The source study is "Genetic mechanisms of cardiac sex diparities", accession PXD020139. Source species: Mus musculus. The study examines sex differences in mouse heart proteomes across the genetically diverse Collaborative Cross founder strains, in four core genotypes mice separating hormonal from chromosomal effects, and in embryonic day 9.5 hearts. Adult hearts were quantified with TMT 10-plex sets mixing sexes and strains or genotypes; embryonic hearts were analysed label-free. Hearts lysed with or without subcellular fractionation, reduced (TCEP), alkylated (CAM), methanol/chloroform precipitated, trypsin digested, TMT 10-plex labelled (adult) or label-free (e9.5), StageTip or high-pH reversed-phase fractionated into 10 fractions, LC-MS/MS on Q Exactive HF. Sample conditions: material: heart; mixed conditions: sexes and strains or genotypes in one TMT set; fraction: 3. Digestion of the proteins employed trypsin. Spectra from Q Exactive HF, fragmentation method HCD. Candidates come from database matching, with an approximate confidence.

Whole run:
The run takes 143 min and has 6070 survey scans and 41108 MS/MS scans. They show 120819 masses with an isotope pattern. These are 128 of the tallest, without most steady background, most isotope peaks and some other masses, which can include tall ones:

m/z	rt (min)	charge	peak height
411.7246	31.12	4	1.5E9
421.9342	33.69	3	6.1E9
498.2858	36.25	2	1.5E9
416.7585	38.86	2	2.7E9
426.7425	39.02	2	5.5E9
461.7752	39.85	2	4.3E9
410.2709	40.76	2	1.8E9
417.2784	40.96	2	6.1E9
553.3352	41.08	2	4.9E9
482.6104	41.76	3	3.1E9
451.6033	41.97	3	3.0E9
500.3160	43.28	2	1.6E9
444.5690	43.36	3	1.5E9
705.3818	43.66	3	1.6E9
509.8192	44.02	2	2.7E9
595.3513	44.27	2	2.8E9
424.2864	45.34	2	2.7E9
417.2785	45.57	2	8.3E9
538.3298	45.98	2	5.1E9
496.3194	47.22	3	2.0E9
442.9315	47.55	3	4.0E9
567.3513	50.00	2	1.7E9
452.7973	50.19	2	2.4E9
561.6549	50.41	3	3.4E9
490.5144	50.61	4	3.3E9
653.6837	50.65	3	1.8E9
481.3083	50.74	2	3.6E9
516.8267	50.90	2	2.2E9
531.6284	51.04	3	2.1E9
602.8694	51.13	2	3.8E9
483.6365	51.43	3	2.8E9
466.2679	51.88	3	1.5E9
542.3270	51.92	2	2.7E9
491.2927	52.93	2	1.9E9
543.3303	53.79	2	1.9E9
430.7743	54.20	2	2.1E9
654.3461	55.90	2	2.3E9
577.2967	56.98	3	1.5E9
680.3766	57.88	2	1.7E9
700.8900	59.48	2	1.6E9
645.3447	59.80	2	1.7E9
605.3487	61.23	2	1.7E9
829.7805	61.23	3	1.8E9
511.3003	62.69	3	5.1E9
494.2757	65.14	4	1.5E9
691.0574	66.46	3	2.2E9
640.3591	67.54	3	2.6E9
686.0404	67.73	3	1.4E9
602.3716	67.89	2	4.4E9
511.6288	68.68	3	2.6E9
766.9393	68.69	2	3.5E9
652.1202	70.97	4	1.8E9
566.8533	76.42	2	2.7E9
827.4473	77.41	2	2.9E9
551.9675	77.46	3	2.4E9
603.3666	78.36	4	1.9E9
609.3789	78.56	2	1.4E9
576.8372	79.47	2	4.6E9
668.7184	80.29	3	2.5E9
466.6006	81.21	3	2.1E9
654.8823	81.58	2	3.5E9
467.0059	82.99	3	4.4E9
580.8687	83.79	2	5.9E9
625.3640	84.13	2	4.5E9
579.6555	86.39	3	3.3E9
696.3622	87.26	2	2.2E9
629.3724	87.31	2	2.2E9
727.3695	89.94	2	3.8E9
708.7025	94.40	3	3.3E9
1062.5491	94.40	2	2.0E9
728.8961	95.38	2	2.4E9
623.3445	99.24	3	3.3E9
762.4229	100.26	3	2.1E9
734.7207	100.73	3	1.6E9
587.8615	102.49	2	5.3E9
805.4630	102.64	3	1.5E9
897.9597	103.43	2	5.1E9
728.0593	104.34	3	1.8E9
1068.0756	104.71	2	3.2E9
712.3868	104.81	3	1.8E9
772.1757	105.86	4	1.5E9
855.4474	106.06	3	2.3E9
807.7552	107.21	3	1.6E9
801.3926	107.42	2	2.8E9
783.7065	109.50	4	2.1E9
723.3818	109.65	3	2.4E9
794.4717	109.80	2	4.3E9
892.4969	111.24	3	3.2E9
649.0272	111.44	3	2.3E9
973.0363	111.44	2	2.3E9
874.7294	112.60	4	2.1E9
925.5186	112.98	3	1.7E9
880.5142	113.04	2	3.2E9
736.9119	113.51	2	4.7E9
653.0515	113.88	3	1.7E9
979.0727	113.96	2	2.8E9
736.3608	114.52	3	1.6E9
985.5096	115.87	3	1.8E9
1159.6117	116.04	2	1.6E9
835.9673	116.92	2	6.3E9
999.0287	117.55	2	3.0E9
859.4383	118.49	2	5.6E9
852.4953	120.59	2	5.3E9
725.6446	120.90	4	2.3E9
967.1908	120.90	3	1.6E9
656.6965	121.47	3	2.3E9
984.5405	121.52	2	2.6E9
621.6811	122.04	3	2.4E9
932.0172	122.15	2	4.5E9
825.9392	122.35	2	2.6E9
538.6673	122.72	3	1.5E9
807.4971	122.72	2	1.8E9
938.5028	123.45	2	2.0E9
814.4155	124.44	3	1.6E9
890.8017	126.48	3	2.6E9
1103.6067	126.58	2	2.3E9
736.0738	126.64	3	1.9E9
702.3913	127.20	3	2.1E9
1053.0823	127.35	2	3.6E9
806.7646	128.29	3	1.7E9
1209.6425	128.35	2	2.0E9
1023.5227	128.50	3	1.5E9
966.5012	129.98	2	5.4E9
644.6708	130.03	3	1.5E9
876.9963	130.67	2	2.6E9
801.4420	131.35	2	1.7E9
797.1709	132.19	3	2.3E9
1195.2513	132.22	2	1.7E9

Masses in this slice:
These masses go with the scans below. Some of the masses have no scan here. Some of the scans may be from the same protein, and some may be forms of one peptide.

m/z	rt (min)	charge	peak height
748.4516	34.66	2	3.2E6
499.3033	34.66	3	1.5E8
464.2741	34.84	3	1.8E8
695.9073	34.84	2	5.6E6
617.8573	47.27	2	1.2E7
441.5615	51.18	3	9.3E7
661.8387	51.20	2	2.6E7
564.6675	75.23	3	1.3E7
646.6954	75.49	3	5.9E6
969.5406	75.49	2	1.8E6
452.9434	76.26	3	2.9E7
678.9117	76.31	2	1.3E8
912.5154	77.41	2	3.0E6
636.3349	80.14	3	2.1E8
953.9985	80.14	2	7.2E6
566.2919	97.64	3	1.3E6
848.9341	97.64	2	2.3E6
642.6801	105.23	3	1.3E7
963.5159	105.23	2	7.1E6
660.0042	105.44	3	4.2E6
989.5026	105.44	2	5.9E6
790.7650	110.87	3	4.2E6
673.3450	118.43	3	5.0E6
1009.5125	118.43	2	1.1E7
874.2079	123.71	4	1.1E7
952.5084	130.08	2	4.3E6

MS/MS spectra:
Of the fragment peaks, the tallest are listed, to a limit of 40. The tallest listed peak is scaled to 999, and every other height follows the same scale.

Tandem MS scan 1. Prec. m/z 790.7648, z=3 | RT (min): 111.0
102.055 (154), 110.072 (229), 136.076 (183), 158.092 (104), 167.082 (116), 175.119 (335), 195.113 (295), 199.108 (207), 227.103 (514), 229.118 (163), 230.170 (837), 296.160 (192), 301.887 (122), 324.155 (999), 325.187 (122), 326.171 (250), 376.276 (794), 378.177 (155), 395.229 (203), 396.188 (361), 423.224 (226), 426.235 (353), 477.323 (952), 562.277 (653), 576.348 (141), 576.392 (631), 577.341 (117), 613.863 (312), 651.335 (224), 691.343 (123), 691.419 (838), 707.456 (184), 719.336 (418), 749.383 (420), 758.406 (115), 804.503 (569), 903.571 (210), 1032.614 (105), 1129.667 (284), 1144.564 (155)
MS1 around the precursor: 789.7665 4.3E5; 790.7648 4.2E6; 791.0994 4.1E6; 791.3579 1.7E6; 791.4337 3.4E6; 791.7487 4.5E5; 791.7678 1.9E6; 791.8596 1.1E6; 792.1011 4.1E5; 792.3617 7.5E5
Ranked matches:
1. TPLNPPEPPSNPPEVLDVTK(tmt) (confident, 99%)
Peak identities:
324.155 internal-PPE
477.323 y2
691.419 y4
230.170 cleaved tag
376.276 y1
576.392 y3
804.503 y5
227.103 internal-PE
749.383 b7
396.188 internal-PPSN
426.235 b4
613.863 y9^2
195.113 internal-PP
1129.667 y8
326.171 internal-PEV
423.224 internal-PPEV
651.335 internal-PPEVLD
903.571 y6
199.108 b2
229.118 internal-EV
1144.564 b11
102.055 E immonium
325.187 internal-PLN
1032.614 y7

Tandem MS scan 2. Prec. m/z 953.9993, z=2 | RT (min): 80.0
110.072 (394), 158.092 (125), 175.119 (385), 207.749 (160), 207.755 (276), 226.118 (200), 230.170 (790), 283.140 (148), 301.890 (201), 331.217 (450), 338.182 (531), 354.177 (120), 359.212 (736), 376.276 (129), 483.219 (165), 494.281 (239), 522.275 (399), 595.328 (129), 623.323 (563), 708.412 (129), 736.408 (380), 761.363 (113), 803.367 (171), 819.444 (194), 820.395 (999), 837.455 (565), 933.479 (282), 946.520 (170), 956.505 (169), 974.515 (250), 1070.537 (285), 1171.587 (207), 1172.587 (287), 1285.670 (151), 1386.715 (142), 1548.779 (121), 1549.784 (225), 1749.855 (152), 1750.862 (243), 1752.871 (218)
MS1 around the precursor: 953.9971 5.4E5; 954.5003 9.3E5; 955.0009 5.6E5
Ranked matches:
1. (tmt)-EYTLTHLPQGAEYR (confident, 99%)
Peak identities:
820.395 y7
230.170 cleaved tag
359.212 b1
837.455 b5
623.323 b3
338.182 y2
331.217 a1
522.275 b2
110.072 H immonium
175.119 y1
736.408 b4
1172.587 y10 isotope
1070.537 y9
933.479 y8
974.515 b6
494.281 a2
1549.784 y13 isotope
1171.587 y10
226.118 internal-PQ
819.444 b5-18
803.367 y7-17
946.520 a6
956.505 b6-18
483.219 internal-PQGAE
283.140 internal-PQG
595.328 a3
708.412 a4
158.092 y1-17
1548.779 y13
354.177 internal-PQGA

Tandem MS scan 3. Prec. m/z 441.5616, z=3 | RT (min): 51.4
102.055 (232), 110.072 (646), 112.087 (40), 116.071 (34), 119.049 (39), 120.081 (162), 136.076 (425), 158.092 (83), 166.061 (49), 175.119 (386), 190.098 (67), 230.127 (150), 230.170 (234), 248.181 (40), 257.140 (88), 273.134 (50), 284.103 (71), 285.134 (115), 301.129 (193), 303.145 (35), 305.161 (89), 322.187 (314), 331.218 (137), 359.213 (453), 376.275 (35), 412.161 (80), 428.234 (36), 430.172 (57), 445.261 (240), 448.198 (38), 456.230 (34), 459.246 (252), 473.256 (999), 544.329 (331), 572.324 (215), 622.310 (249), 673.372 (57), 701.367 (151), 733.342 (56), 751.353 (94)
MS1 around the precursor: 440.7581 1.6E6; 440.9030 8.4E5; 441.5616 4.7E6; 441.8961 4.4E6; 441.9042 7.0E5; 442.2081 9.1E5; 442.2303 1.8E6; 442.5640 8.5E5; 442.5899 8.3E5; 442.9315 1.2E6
Ranked matches:
1. (tmt)-ENVEYHFR (confident, 99%)
Peak identities:
473.256 b2
110.072 H immonium
359.213 b1
136.076 Y immonium
175.119 y1
544.329 a3
322.187 y2
459.246 y3
622.310 y4
445.261 a2
230.170 cleaved tag
102.055 E immonium
572.324 b3
301.129 internal-YH
120.081 F immonium
701.367 b4
230.127 y3^2
331.218 a1
285.134 internal-HF
751.353 y5
305.161 y2-17
257.140 internal-HF-28
158.092 y1-17
412.161 internal-EYH-18
673.372 a4
430.172 internal-EYH
733.342 y5-18
273.134 internal-YH-28
112.087 R-17 immonium
448.198 internal-YHF
303.145 y4-17^2
456.230 b2-17

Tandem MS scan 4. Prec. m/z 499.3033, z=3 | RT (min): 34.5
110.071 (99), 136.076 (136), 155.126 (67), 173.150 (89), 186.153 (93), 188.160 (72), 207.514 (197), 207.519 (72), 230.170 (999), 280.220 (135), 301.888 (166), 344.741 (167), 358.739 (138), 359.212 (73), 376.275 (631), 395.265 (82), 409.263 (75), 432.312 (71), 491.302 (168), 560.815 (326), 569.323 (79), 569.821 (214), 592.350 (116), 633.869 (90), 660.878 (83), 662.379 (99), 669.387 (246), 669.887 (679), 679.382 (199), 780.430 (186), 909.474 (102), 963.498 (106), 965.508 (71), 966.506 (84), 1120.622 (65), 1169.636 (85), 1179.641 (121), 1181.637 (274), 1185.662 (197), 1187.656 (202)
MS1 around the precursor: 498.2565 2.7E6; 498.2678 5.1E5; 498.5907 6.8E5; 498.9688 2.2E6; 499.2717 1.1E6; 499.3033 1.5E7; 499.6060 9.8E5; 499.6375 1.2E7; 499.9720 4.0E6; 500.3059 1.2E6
Ranked matches:
1. (tmt)-K(tmt)ETSTDK(tmt) (confident, 99%)
Peak identities:
230.170 cleaved tag
376.275 y1
560.815 b6^2
679.382 y4
780.430 y5
491.302 y2
358.739 b2^2
592.350 y3
909.474 y6
409.263 b3^2
1120.622 b6

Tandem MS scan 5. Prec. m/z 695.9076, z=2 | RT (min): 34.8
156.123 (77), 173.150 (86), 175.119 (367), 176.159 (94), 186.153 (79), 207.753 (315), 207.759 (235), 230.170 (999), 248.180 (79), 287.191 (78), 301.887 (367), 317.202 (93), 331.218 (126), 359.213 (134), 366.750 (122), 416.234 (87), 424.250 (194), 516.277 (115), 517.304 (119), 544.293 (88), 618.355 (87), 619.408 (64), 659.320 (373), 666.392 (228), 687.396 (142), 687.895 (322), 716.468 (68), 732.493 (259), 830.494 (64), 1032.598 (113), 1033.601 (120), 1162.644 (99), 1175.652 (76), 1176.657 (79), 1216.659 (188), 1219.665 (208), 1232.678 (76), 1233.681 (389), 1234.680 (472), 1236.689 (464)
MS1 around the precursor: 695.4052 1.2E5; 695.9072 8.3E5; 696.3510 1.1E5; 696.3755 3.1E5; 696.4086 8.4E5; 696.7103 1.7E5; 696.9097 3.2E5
Ranked matches:
1. (tmt)-EGQDISK(tmt)R (confident, 99%)
Peak identities:
230.170 cleaved tag
659.320 b4
175.119 y1
732.493 y4
687.396 precursor-17^2
359.213 b1
331.218 a1
366.750 y4^2
1033.601 y7 isotope
1032.598 y7
544.293 b3
416.234 b2
619.408 y3
830.494 y5-17

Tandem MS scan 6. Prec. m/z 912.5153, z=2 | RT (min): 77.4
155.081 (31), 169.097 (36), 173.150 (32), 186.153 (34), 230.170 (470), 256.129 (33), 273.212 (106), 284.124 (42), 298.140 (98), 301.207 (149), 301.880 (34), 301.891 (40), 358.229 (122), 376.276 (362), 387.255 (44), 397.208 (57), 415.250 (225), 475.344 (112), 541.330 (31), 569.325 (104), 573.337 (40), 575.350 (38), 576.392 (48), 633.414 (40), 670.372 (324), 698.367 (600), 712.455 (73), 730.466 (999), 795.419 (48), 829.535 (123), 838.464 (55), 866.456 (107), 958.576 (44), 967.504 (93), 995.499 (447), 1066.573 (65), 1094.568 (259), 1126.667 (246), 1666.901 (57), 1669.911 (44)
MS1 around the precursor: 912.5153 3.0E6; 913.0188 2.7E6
Ranked matches:
1. (tmt)-AGGPGEPAEVPGTVK(tmt) (confident, 99%)
Peak identities:
730.466 y5
698.367 b6
230.170 cleaved tag
995.499 b9
376.276 y1
670.372 a6
1094.568 b10
1126.667 y9
415.250 b3
301.207 b1
829.535 y6
358.229 b2
475.344 y2
866.456 b8
273.212 a1
569.325 b5
298.140 internal-EPA
967.504 a9
712.455 y5-18
1066.573 a10
397.208 internal-PAEV
838.464 a8
576.392 y3
795.419 b7
958.576 y7
387.255 a3
284.124 internal-PGE
633.414 y4
169.097 internal-PA
256.129 internal-PGT
155.081 internal-GP
541.330 a5

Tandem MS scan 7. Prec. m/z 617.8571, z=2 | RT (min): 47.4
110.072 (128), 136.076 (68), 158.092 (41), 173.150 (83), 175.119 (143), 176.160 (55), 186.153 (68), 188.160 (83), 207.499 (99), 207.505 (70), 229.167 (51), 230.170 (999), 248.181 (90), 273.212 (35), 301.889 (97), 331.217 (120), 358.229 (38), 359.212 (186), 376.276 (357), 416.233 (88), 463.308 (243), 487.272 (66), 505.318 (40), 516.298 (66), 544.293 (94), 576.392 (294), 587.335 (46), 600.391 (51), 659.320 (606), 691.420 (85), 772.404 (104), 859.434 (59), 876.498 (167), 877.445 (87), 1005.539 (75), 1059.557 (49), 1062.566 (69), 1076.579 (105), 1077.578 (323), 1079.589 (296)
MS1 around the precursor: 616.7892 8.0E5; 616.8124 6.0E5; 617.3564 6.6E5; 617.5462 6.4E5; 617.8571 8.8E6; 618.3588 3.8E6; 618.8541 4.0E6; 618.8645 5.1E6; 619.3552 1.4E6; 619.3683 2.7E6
Relative to scan 5, this peptide measures about 156.10 Da lighter. Recurring here: scan 5's b1, b2, b3 and b4. Shifted by that mass: scan 5's y3 to 463.308 (y2 here), y4 to 576.392 (y3 here), y7 to 876.498 (y6 here).
Ranked matches:
1. (tmt)-EGQDISK(tmt) (confident, 99%)
Peak identities:
230.170 cleaved tag
659.320 b4
376.276 y1
576.392 y3
463.308 y2
359.212 b1
876.498 y6
331.217 a1
772.404 b5
544.293 b3
416.233 b2
691.420 y4
516.298 a3
859.434 b6

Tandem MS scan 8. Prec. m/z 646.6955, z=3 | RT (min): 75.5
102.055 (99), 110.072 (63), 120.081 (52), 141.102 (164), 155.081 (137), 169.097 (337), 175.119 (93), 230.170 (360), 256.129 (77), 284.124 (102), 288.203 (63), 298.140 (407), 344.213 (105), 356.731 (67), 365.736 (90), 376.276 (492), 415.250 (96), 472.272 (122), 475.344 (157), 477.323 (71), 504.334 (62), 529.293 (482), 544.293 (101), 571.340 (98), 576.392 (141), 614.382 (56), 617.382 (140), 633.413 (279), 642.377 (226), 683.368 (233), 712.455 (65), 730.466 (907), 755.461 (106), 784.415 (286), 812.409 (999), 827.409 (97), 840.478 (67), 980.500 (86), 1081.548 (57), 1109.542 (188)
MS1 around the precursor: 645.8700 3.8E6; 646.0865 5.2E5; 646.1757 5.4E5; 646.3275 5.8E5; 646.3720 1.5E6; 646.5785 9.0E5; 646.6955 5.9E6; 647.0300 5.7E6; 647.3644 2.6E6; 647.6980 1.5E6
Compared with scan 6, this peptide measures about 114.05 Da heavier. Recurring here: scan 6's y1, y2, y3, y4 and y5. Shifted by that mass: scan 6's b1 to 415.250 (b2 here), b2 to 472.272 (b3 here), b3 to 529.293 (b4 here), b5 to 683.368 (b6 here), b6 to 812.409 (b7 here).
Ranked matches:
1. (tmt)-NAGGPGEPAEVPGTVK(tmt) (confident, 99%)
Peak identities:
812.409 b7
730.466 y5
376.276 y1
529.293 b4
298.140 internal-EPA
230.170 cleaved tag
169.097 internal-PA
784.415 a7
633.413 y4
683.368 b6
1109.542 b10
141.102 internal-PA-28
475.344 y2
576.392 y3
155.081 internal-GP
472.272 b3
344.213 b1
284.124 internal-PGE
102.055 E immonium
415.250 b2
365.736 y5^2
980.500 b9
256.129 internal-PGT
356.731 y5-18^2
712.455 y5-18
1081.548 a10

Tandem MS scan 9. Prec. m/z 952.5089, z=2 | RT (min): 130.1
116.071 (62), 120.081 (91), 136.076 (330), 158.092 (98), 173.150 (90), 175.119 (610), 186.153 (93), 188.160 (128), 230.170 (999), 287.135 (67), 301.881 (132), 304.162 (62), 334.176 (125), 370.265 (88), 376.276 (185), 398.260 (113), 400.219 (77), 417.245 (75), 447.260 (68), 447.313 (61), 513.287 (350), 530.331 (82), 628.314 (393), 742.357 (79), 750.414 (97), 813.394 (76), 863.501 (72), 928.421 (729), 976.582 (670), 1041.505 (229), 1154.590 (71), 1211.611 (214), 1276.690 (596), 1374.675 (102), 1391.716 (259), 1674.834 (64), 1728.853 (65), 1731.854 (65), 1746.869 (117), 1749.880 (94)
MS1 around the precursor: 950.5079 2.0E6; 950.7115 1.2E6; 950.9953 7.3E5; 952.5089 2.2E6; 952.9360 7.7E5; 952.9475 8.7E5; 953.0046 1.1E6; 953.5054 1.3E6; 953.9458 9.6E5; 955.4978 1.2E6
Ranked matches:
1. (tmt)-PADDGGADILGYILER (fairly confident, 90%)
Peak identities:
230.170 cleaved tag
928.421 b8
976.582 y8
175.119 y1
1276.690 y12
628.314 b4
513.287 b3
136.076 Y immonium
1391.716 y13
1041.505 b9
1211.611 b11
334.176 internal-LGY
398.260 b2
1374.675 b12
158.092 y1-17
750.414 y6
370.265 a2
530.331 y4
742.357 b6
400.219 y3-17
813.394 b7
417.245 y3
863.501 y7
1154.590 b10
447.260 internal-ILGY
287.135 y2-17
304.162 y2

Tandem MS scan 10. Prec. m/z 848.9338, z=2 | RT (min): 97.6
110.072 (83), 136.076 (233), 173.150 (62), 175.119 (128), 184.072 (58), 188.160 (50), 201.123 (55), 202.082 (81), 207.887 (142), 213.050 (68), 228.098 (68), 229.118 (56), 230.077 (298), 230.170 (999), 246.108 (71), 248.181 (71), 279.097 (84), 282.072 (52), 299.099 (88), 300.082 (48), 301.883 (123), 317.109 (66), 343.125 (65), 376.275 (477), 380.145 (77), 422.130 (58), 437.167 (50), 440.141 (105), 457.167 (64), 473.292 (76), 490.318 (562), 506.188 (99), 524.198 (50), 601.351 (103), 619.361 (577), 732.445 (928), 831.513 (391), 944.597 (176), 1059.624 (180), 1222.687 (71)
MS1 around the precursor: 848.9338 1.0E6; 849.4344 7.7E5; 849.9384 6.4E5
Ranked matches:
1. NDSGTYDLVLENK(tmt) (confident, 99%)
Peak identities:
230.170 cleaved tag
732.445 y4
619.361 y3
490.318 y2
376.275 y1
831.513 y5
230.077 b2
136.076 Y immonium
1059.624 y7
944.597 y6
601.351 y3-18
299.099 b3-18
279.097 internal-YD
202.082 a2
380.145 internal-TYD
473.292 y2-17
1222.687 y8
246.108 internal-SGT
213.050 b2-17
228.098 internal-SGT-18
317.109 b3
457.167 b5-18
229.118 internal-DL
201.123 internal-DL-28
437.167 internal-GTYD
300.082 b3-17

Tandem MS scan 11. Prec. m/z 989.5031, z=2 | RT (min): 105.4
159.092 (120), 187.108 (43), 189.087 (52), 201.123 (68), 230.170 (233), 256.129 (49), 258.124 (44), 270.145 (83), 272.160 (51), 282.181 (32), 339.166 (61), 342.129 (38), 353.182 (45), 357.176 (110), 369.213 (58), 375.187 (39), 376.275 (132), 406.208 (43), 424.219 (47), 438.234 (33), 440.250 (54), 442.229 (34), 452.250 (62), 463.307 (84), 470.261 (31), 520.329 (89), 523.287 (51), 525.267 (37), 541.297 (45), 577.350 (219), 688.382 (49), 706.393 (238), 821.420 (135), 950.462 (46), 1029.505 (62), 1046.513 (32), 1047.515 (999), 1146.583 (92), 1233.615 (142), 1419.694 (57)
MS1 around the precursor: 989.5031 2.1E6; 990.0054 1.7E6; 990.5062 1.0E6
Ranked matches:
1. TSVSLAWSVPEDEGGSK(tmt) (confident, 99%)
Peak identities:
1047.515 y8
706.393 y5
230.170 cleaved tag
577.350 y4
1233.615 y10
821.420 y6
376.275 y1
159.092 W immonium
357.176 b4-18
1146.583 y9
520.329 y3
463.307 y2
270.145 b3-18
201.123 internal-SL
1029.505 y8-18
1419.694 y11
189.087 b2
272.160 internal-SLA
688.382 y5-18
950.462 y7
541.297 b6-18
258.124 internal-AW
187.108 internal-SV
375.187 b4
342.129 internal-PED
470.261 b5-18

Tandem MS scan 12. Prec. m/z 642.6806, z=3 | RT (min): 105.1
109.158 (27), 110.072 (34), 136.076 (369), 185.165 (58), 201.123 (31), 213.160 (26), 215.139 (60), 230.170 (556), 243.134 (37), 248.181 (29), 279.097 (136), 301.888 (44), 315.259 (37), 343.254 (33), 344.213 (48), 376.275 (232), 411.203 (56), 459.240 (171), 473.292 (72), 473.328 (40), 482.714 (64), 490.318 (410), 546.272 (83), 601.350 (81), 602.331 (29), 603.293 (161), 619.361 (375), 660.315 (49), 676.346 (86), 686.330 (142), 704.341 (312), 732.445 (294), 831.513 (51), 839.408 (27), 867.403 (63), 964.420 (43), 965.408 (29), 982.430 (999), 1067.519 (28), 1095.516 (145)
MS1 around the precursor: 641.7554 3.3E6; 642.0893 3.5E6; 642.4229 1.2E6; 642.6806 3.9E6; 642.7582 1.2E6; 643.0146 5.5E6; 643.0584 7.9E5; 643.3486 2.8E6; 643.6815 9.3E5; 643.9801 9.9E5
Relative to scan 10, this peptide measures about 229.17 Da heavier. Recurring here: scan 10's y1, y2, y3, y4 and y5. Shifted by that mass: scan 10's b2 to 459.240, b3 to 546.272.
Ranked matches:
1. (tmt)-NDSGTYDLVLENK(tmt) (confident, 99%)
Peak identities:
982.430 b7
230.170 cleaved tag
490.318 y2
619.361 y3
136.076 Y immonium
704.341 b5
732.445 y4
376.275 y1
459.240 b2
603.293 b4
1095.516 b8
686.330 b5-18
279.097 internal-YD
676.346 a5
546.272 b3
601.350 y3-18
473.292 y2-17
867.403 b6
215.139 internal-LE-28
185.165 internal-LV-28
831.513 y5
344.213 b1
964.420 b7-18
243.134 internal-LE
965.408 b7-17
602.331 y3-17
1067.519 a8
839.408 a6
213.160 internal-LV

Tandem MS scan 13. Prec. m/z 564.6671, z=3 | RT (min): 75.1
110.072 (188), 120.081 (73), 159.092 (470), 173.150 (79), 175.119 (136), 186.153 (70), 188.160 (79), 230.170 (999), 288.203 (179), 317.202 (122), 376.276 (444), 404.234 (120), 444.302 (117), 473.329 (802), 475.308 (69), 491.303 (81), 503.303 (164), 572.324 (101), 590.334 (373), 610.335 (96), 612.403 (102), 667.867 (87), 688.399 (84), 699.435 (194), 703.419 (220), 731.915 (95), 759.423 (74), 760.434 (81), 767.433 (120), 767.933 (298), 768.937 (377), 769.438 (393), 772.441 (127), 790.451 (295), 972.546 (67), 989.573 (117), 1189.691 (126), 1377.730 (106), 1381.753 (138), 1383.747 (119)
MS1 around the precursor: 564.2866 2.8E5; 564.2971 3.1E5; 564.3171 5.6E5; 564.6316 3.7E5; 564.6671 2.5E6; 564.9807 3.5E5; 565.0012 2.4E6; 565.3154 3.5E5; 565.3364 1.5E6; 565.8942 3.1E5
Ranked matches:
1. (tmt)-SSVSLSWSRPK(tmt) (confident, 99%)
Peak identities:
230.170 cleaved tag
473.329 y2
159.092 W immonium
376.276 y1
590.334 b4
790.451 b6
703.419 b5
699.435 y4-17
503.303 b3
772.441 b6-18
1189.691 y8
317.202 b1
404.234 b2
989.573 y6
612.403 y3-17
572.324 b4-18
610.335 b9^2
688.399 y10^2
475.308 a3
972.546 y6-17

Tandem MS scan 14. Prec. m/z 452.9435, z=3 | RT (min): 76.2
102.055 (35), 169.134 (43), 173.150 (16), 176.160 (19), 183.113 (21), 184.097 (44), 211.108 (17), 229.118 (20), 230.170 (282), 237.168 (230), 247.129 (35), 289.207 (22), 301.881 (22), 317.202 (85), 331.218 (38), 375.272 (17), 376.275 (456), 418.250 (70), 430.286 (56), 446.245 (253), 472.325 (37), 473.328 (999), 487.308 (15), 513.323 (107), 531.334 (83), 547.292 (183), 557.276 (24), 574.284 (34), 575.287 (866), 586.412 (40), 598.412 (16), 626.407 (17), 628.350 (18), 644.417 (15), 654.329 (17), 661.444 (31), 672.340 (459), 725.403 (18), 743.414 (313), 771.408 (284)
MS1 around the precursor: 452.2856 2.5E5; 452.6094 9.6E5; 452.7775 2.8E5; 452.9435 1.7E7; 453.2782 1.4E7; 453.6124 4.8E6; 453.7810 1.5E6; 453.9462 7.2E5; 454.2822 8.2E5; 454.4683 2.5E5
Ranked matches:
1. (tmt)-SEEPVIPK(tmt) (confident, 99%)
Peak identities:
473.328 y2
575.287 b3
672.340 b4
376.275 y1
743.414 a5
771.408 b5
230.170 cleaved tag
446.245 b2
237.168 y2^2
547.292 a3
317.202 b1
418.250 a2
586.412 y3
102.055 E immonium
557.276 b3-18
289.207 a1
654.329 b4-18

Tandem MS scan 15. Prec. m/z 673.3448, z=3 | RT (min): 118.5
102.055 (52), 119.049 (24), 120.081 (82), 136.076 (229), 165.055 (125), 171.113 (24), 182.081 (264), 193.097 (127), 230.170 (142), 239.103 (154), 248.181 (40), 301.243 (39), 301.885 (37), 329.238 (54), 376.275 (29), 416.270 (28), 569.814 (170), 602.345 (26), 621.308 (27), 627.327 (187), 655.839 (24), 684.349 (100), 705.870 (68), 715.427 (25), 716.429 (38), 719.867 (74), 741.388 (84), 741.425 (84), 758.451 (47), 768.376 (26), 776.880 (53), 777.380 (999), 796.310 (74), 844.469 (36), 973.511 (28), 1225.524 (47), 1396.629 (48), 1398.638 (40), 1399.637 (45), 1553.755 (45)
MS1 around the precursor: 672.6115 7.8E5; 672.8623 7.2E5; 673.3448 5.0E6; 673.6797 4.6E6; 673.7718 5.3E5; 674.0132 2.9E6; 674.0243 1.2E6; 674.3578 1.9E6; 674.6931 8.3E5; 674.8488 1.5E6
Ranked matches:
1. (tmt)-VSWRPPADDGGADILGY (confident, 99%)
Peak identities:
777.380 b13^2
182.081 y1
136.076 Y immonium
627.327 b9^2
569.814 b8^2
239.103 y2
230.170 cleaved tag
684.349 b11^2
741.425 b4-17
719.867 b12^2
329.238 b1
758.451 b4
1399.637 y14-17
1553.755 b13
301.243 a1
416.270 b2
768.376 b13-18^2
602.345 b3
655.839 b10^2
171.113 internal-LG

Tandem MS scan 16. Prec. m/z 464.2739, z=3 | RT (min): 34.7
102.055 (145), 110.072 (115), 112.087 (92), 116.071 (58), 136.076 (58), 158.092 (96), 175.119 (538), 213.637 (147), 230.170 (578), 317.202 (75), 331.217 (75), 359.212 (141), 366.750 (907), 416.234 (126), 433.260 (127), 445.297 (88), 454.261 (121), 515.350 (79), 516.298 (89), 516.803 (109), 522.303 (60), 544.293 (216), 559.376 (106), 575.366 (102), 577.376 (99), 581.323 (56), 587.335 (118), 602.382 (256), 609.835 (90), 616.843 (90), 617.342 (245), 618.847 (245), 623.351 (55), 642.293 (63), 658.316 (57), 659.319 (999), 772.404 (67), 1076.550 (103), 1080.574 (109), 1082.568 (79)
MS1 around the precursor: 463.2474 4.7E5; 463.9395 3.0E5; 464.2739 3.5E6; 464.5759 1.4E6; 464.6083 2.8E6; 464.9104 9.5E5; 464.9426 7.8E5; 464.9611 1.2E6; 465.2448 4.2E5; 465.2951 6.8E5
Same neutral mass as scan 5, in a different charge state and at about the same time. Shared peaks include that scan's b1, b2, b3, b4, y1 and y4^2.
Ranked matches:
1. (tmt)-EGQDISK(tmt)R (confident, 99%)
Peak identities:
659.319 b4
366.750 y4^2
230.170 cleaved tag
175.119 y1
602.382 y3-17
544.293 b3
102.055 E immonium
359.212 b1
416.234 b2
516.803 y7^2
158.092 y1-17
112.087 R-17 immonium
516.298 a3
445.297 internal-SK(tmt)
515.350 y2-17
331.217 a1
772.404 b5
642.293 b4-17

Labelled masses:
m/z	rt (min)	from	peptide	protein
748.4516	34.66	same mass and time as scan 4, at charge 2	(tmt)-K(tmt)ETSTDK(tmt)	Ttn
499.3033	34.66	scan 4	(tmt)-K(tmt)ETSTDK(tmt)	Ttn
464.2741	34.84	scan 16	(tmt)-EGQDISK(tmt)R	Ttn
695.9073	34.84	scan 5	(tmt)-EGQDISK(tmt)R	Ttn
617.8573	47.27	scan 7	(tmt)-EGQDISK(tmt)	Ttn
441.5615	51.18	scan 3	(tmt)-ENVEYHFR	Ttn
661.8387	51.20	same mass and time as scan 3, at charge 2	(tmt)-ENVEYHFR	Ttn
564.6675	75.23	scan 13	(tmt)-SSVSLSWSRPK(tmt)	Ttn
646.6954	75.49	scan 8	(tmt)-NAGGPGEPAEVPGTVK(tmt)	Ttn
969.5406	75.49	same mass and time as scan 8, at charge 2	(tmt)-NAGGPGEPAEVPGTVK(tmt)	Ttn
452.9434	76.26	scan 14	(tmt)-SEEPVIPK(tmt)	Ttn
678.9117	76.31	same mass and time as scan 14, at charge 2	(tmt)-SEEPVIPK(tmt)	Ttn
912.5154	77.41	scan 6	(tmt)-AGGPGEPAEVPGTVK(tmt)	Ttn
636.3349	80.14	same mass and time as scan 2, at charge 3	(tmt)-EYTLTHLPQGAEYR	Ttn
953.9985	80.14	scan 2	(tmt)-EYTLTHLPQGAEYR	Ttn
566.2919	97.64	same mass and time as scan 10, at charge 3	NDSGTYDLVLENK(tmt)	Ttn
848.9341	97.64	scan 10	NDSGTYDLVLENK(tmt)	Ttn
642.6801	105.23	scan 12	(tmt)-NDSGTYDLVLENK(tmt)	Ttn
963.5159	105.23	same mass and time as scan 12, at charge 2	(tmt)-NDSGTYDLVLENK(tmt)	Ttn
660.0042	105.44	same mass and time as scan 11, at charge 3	TSVSLAWSVPEDEGGSK(tmt)	Ttn
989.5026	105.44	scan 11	TSVSLAWSVPEDEGGSK(tmt)	Ttn
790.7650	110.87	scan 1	TPLNPPEPPSNPPEVLDVTK(tmt)	Ttn
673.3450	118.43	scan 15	(tmt)-VSWRPPADDGGADILGY	Ttn
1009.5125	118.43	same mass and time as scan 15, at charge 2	(tmt)-VSWRPPADDGGADILGY	Ttn
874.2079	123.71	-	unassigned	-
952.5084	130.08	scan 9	(tmt)-PADDGGADILGYILER	Ttn

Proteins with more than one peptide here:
- Scans 1, 2, 3, 4, 5, 6, 7, 8, 9, 10, 11, 12, 13, 14, 15 and 16: 14 peptides of Titin (Ttn, A2ASS6). These scans cover residues 31836-31852, 31880-31893, 31900-31915, 31962-31969, 31989-32001, 32036-32056, 32083-32090, 32105-32143 and 32158-32164 of its 35213 residues.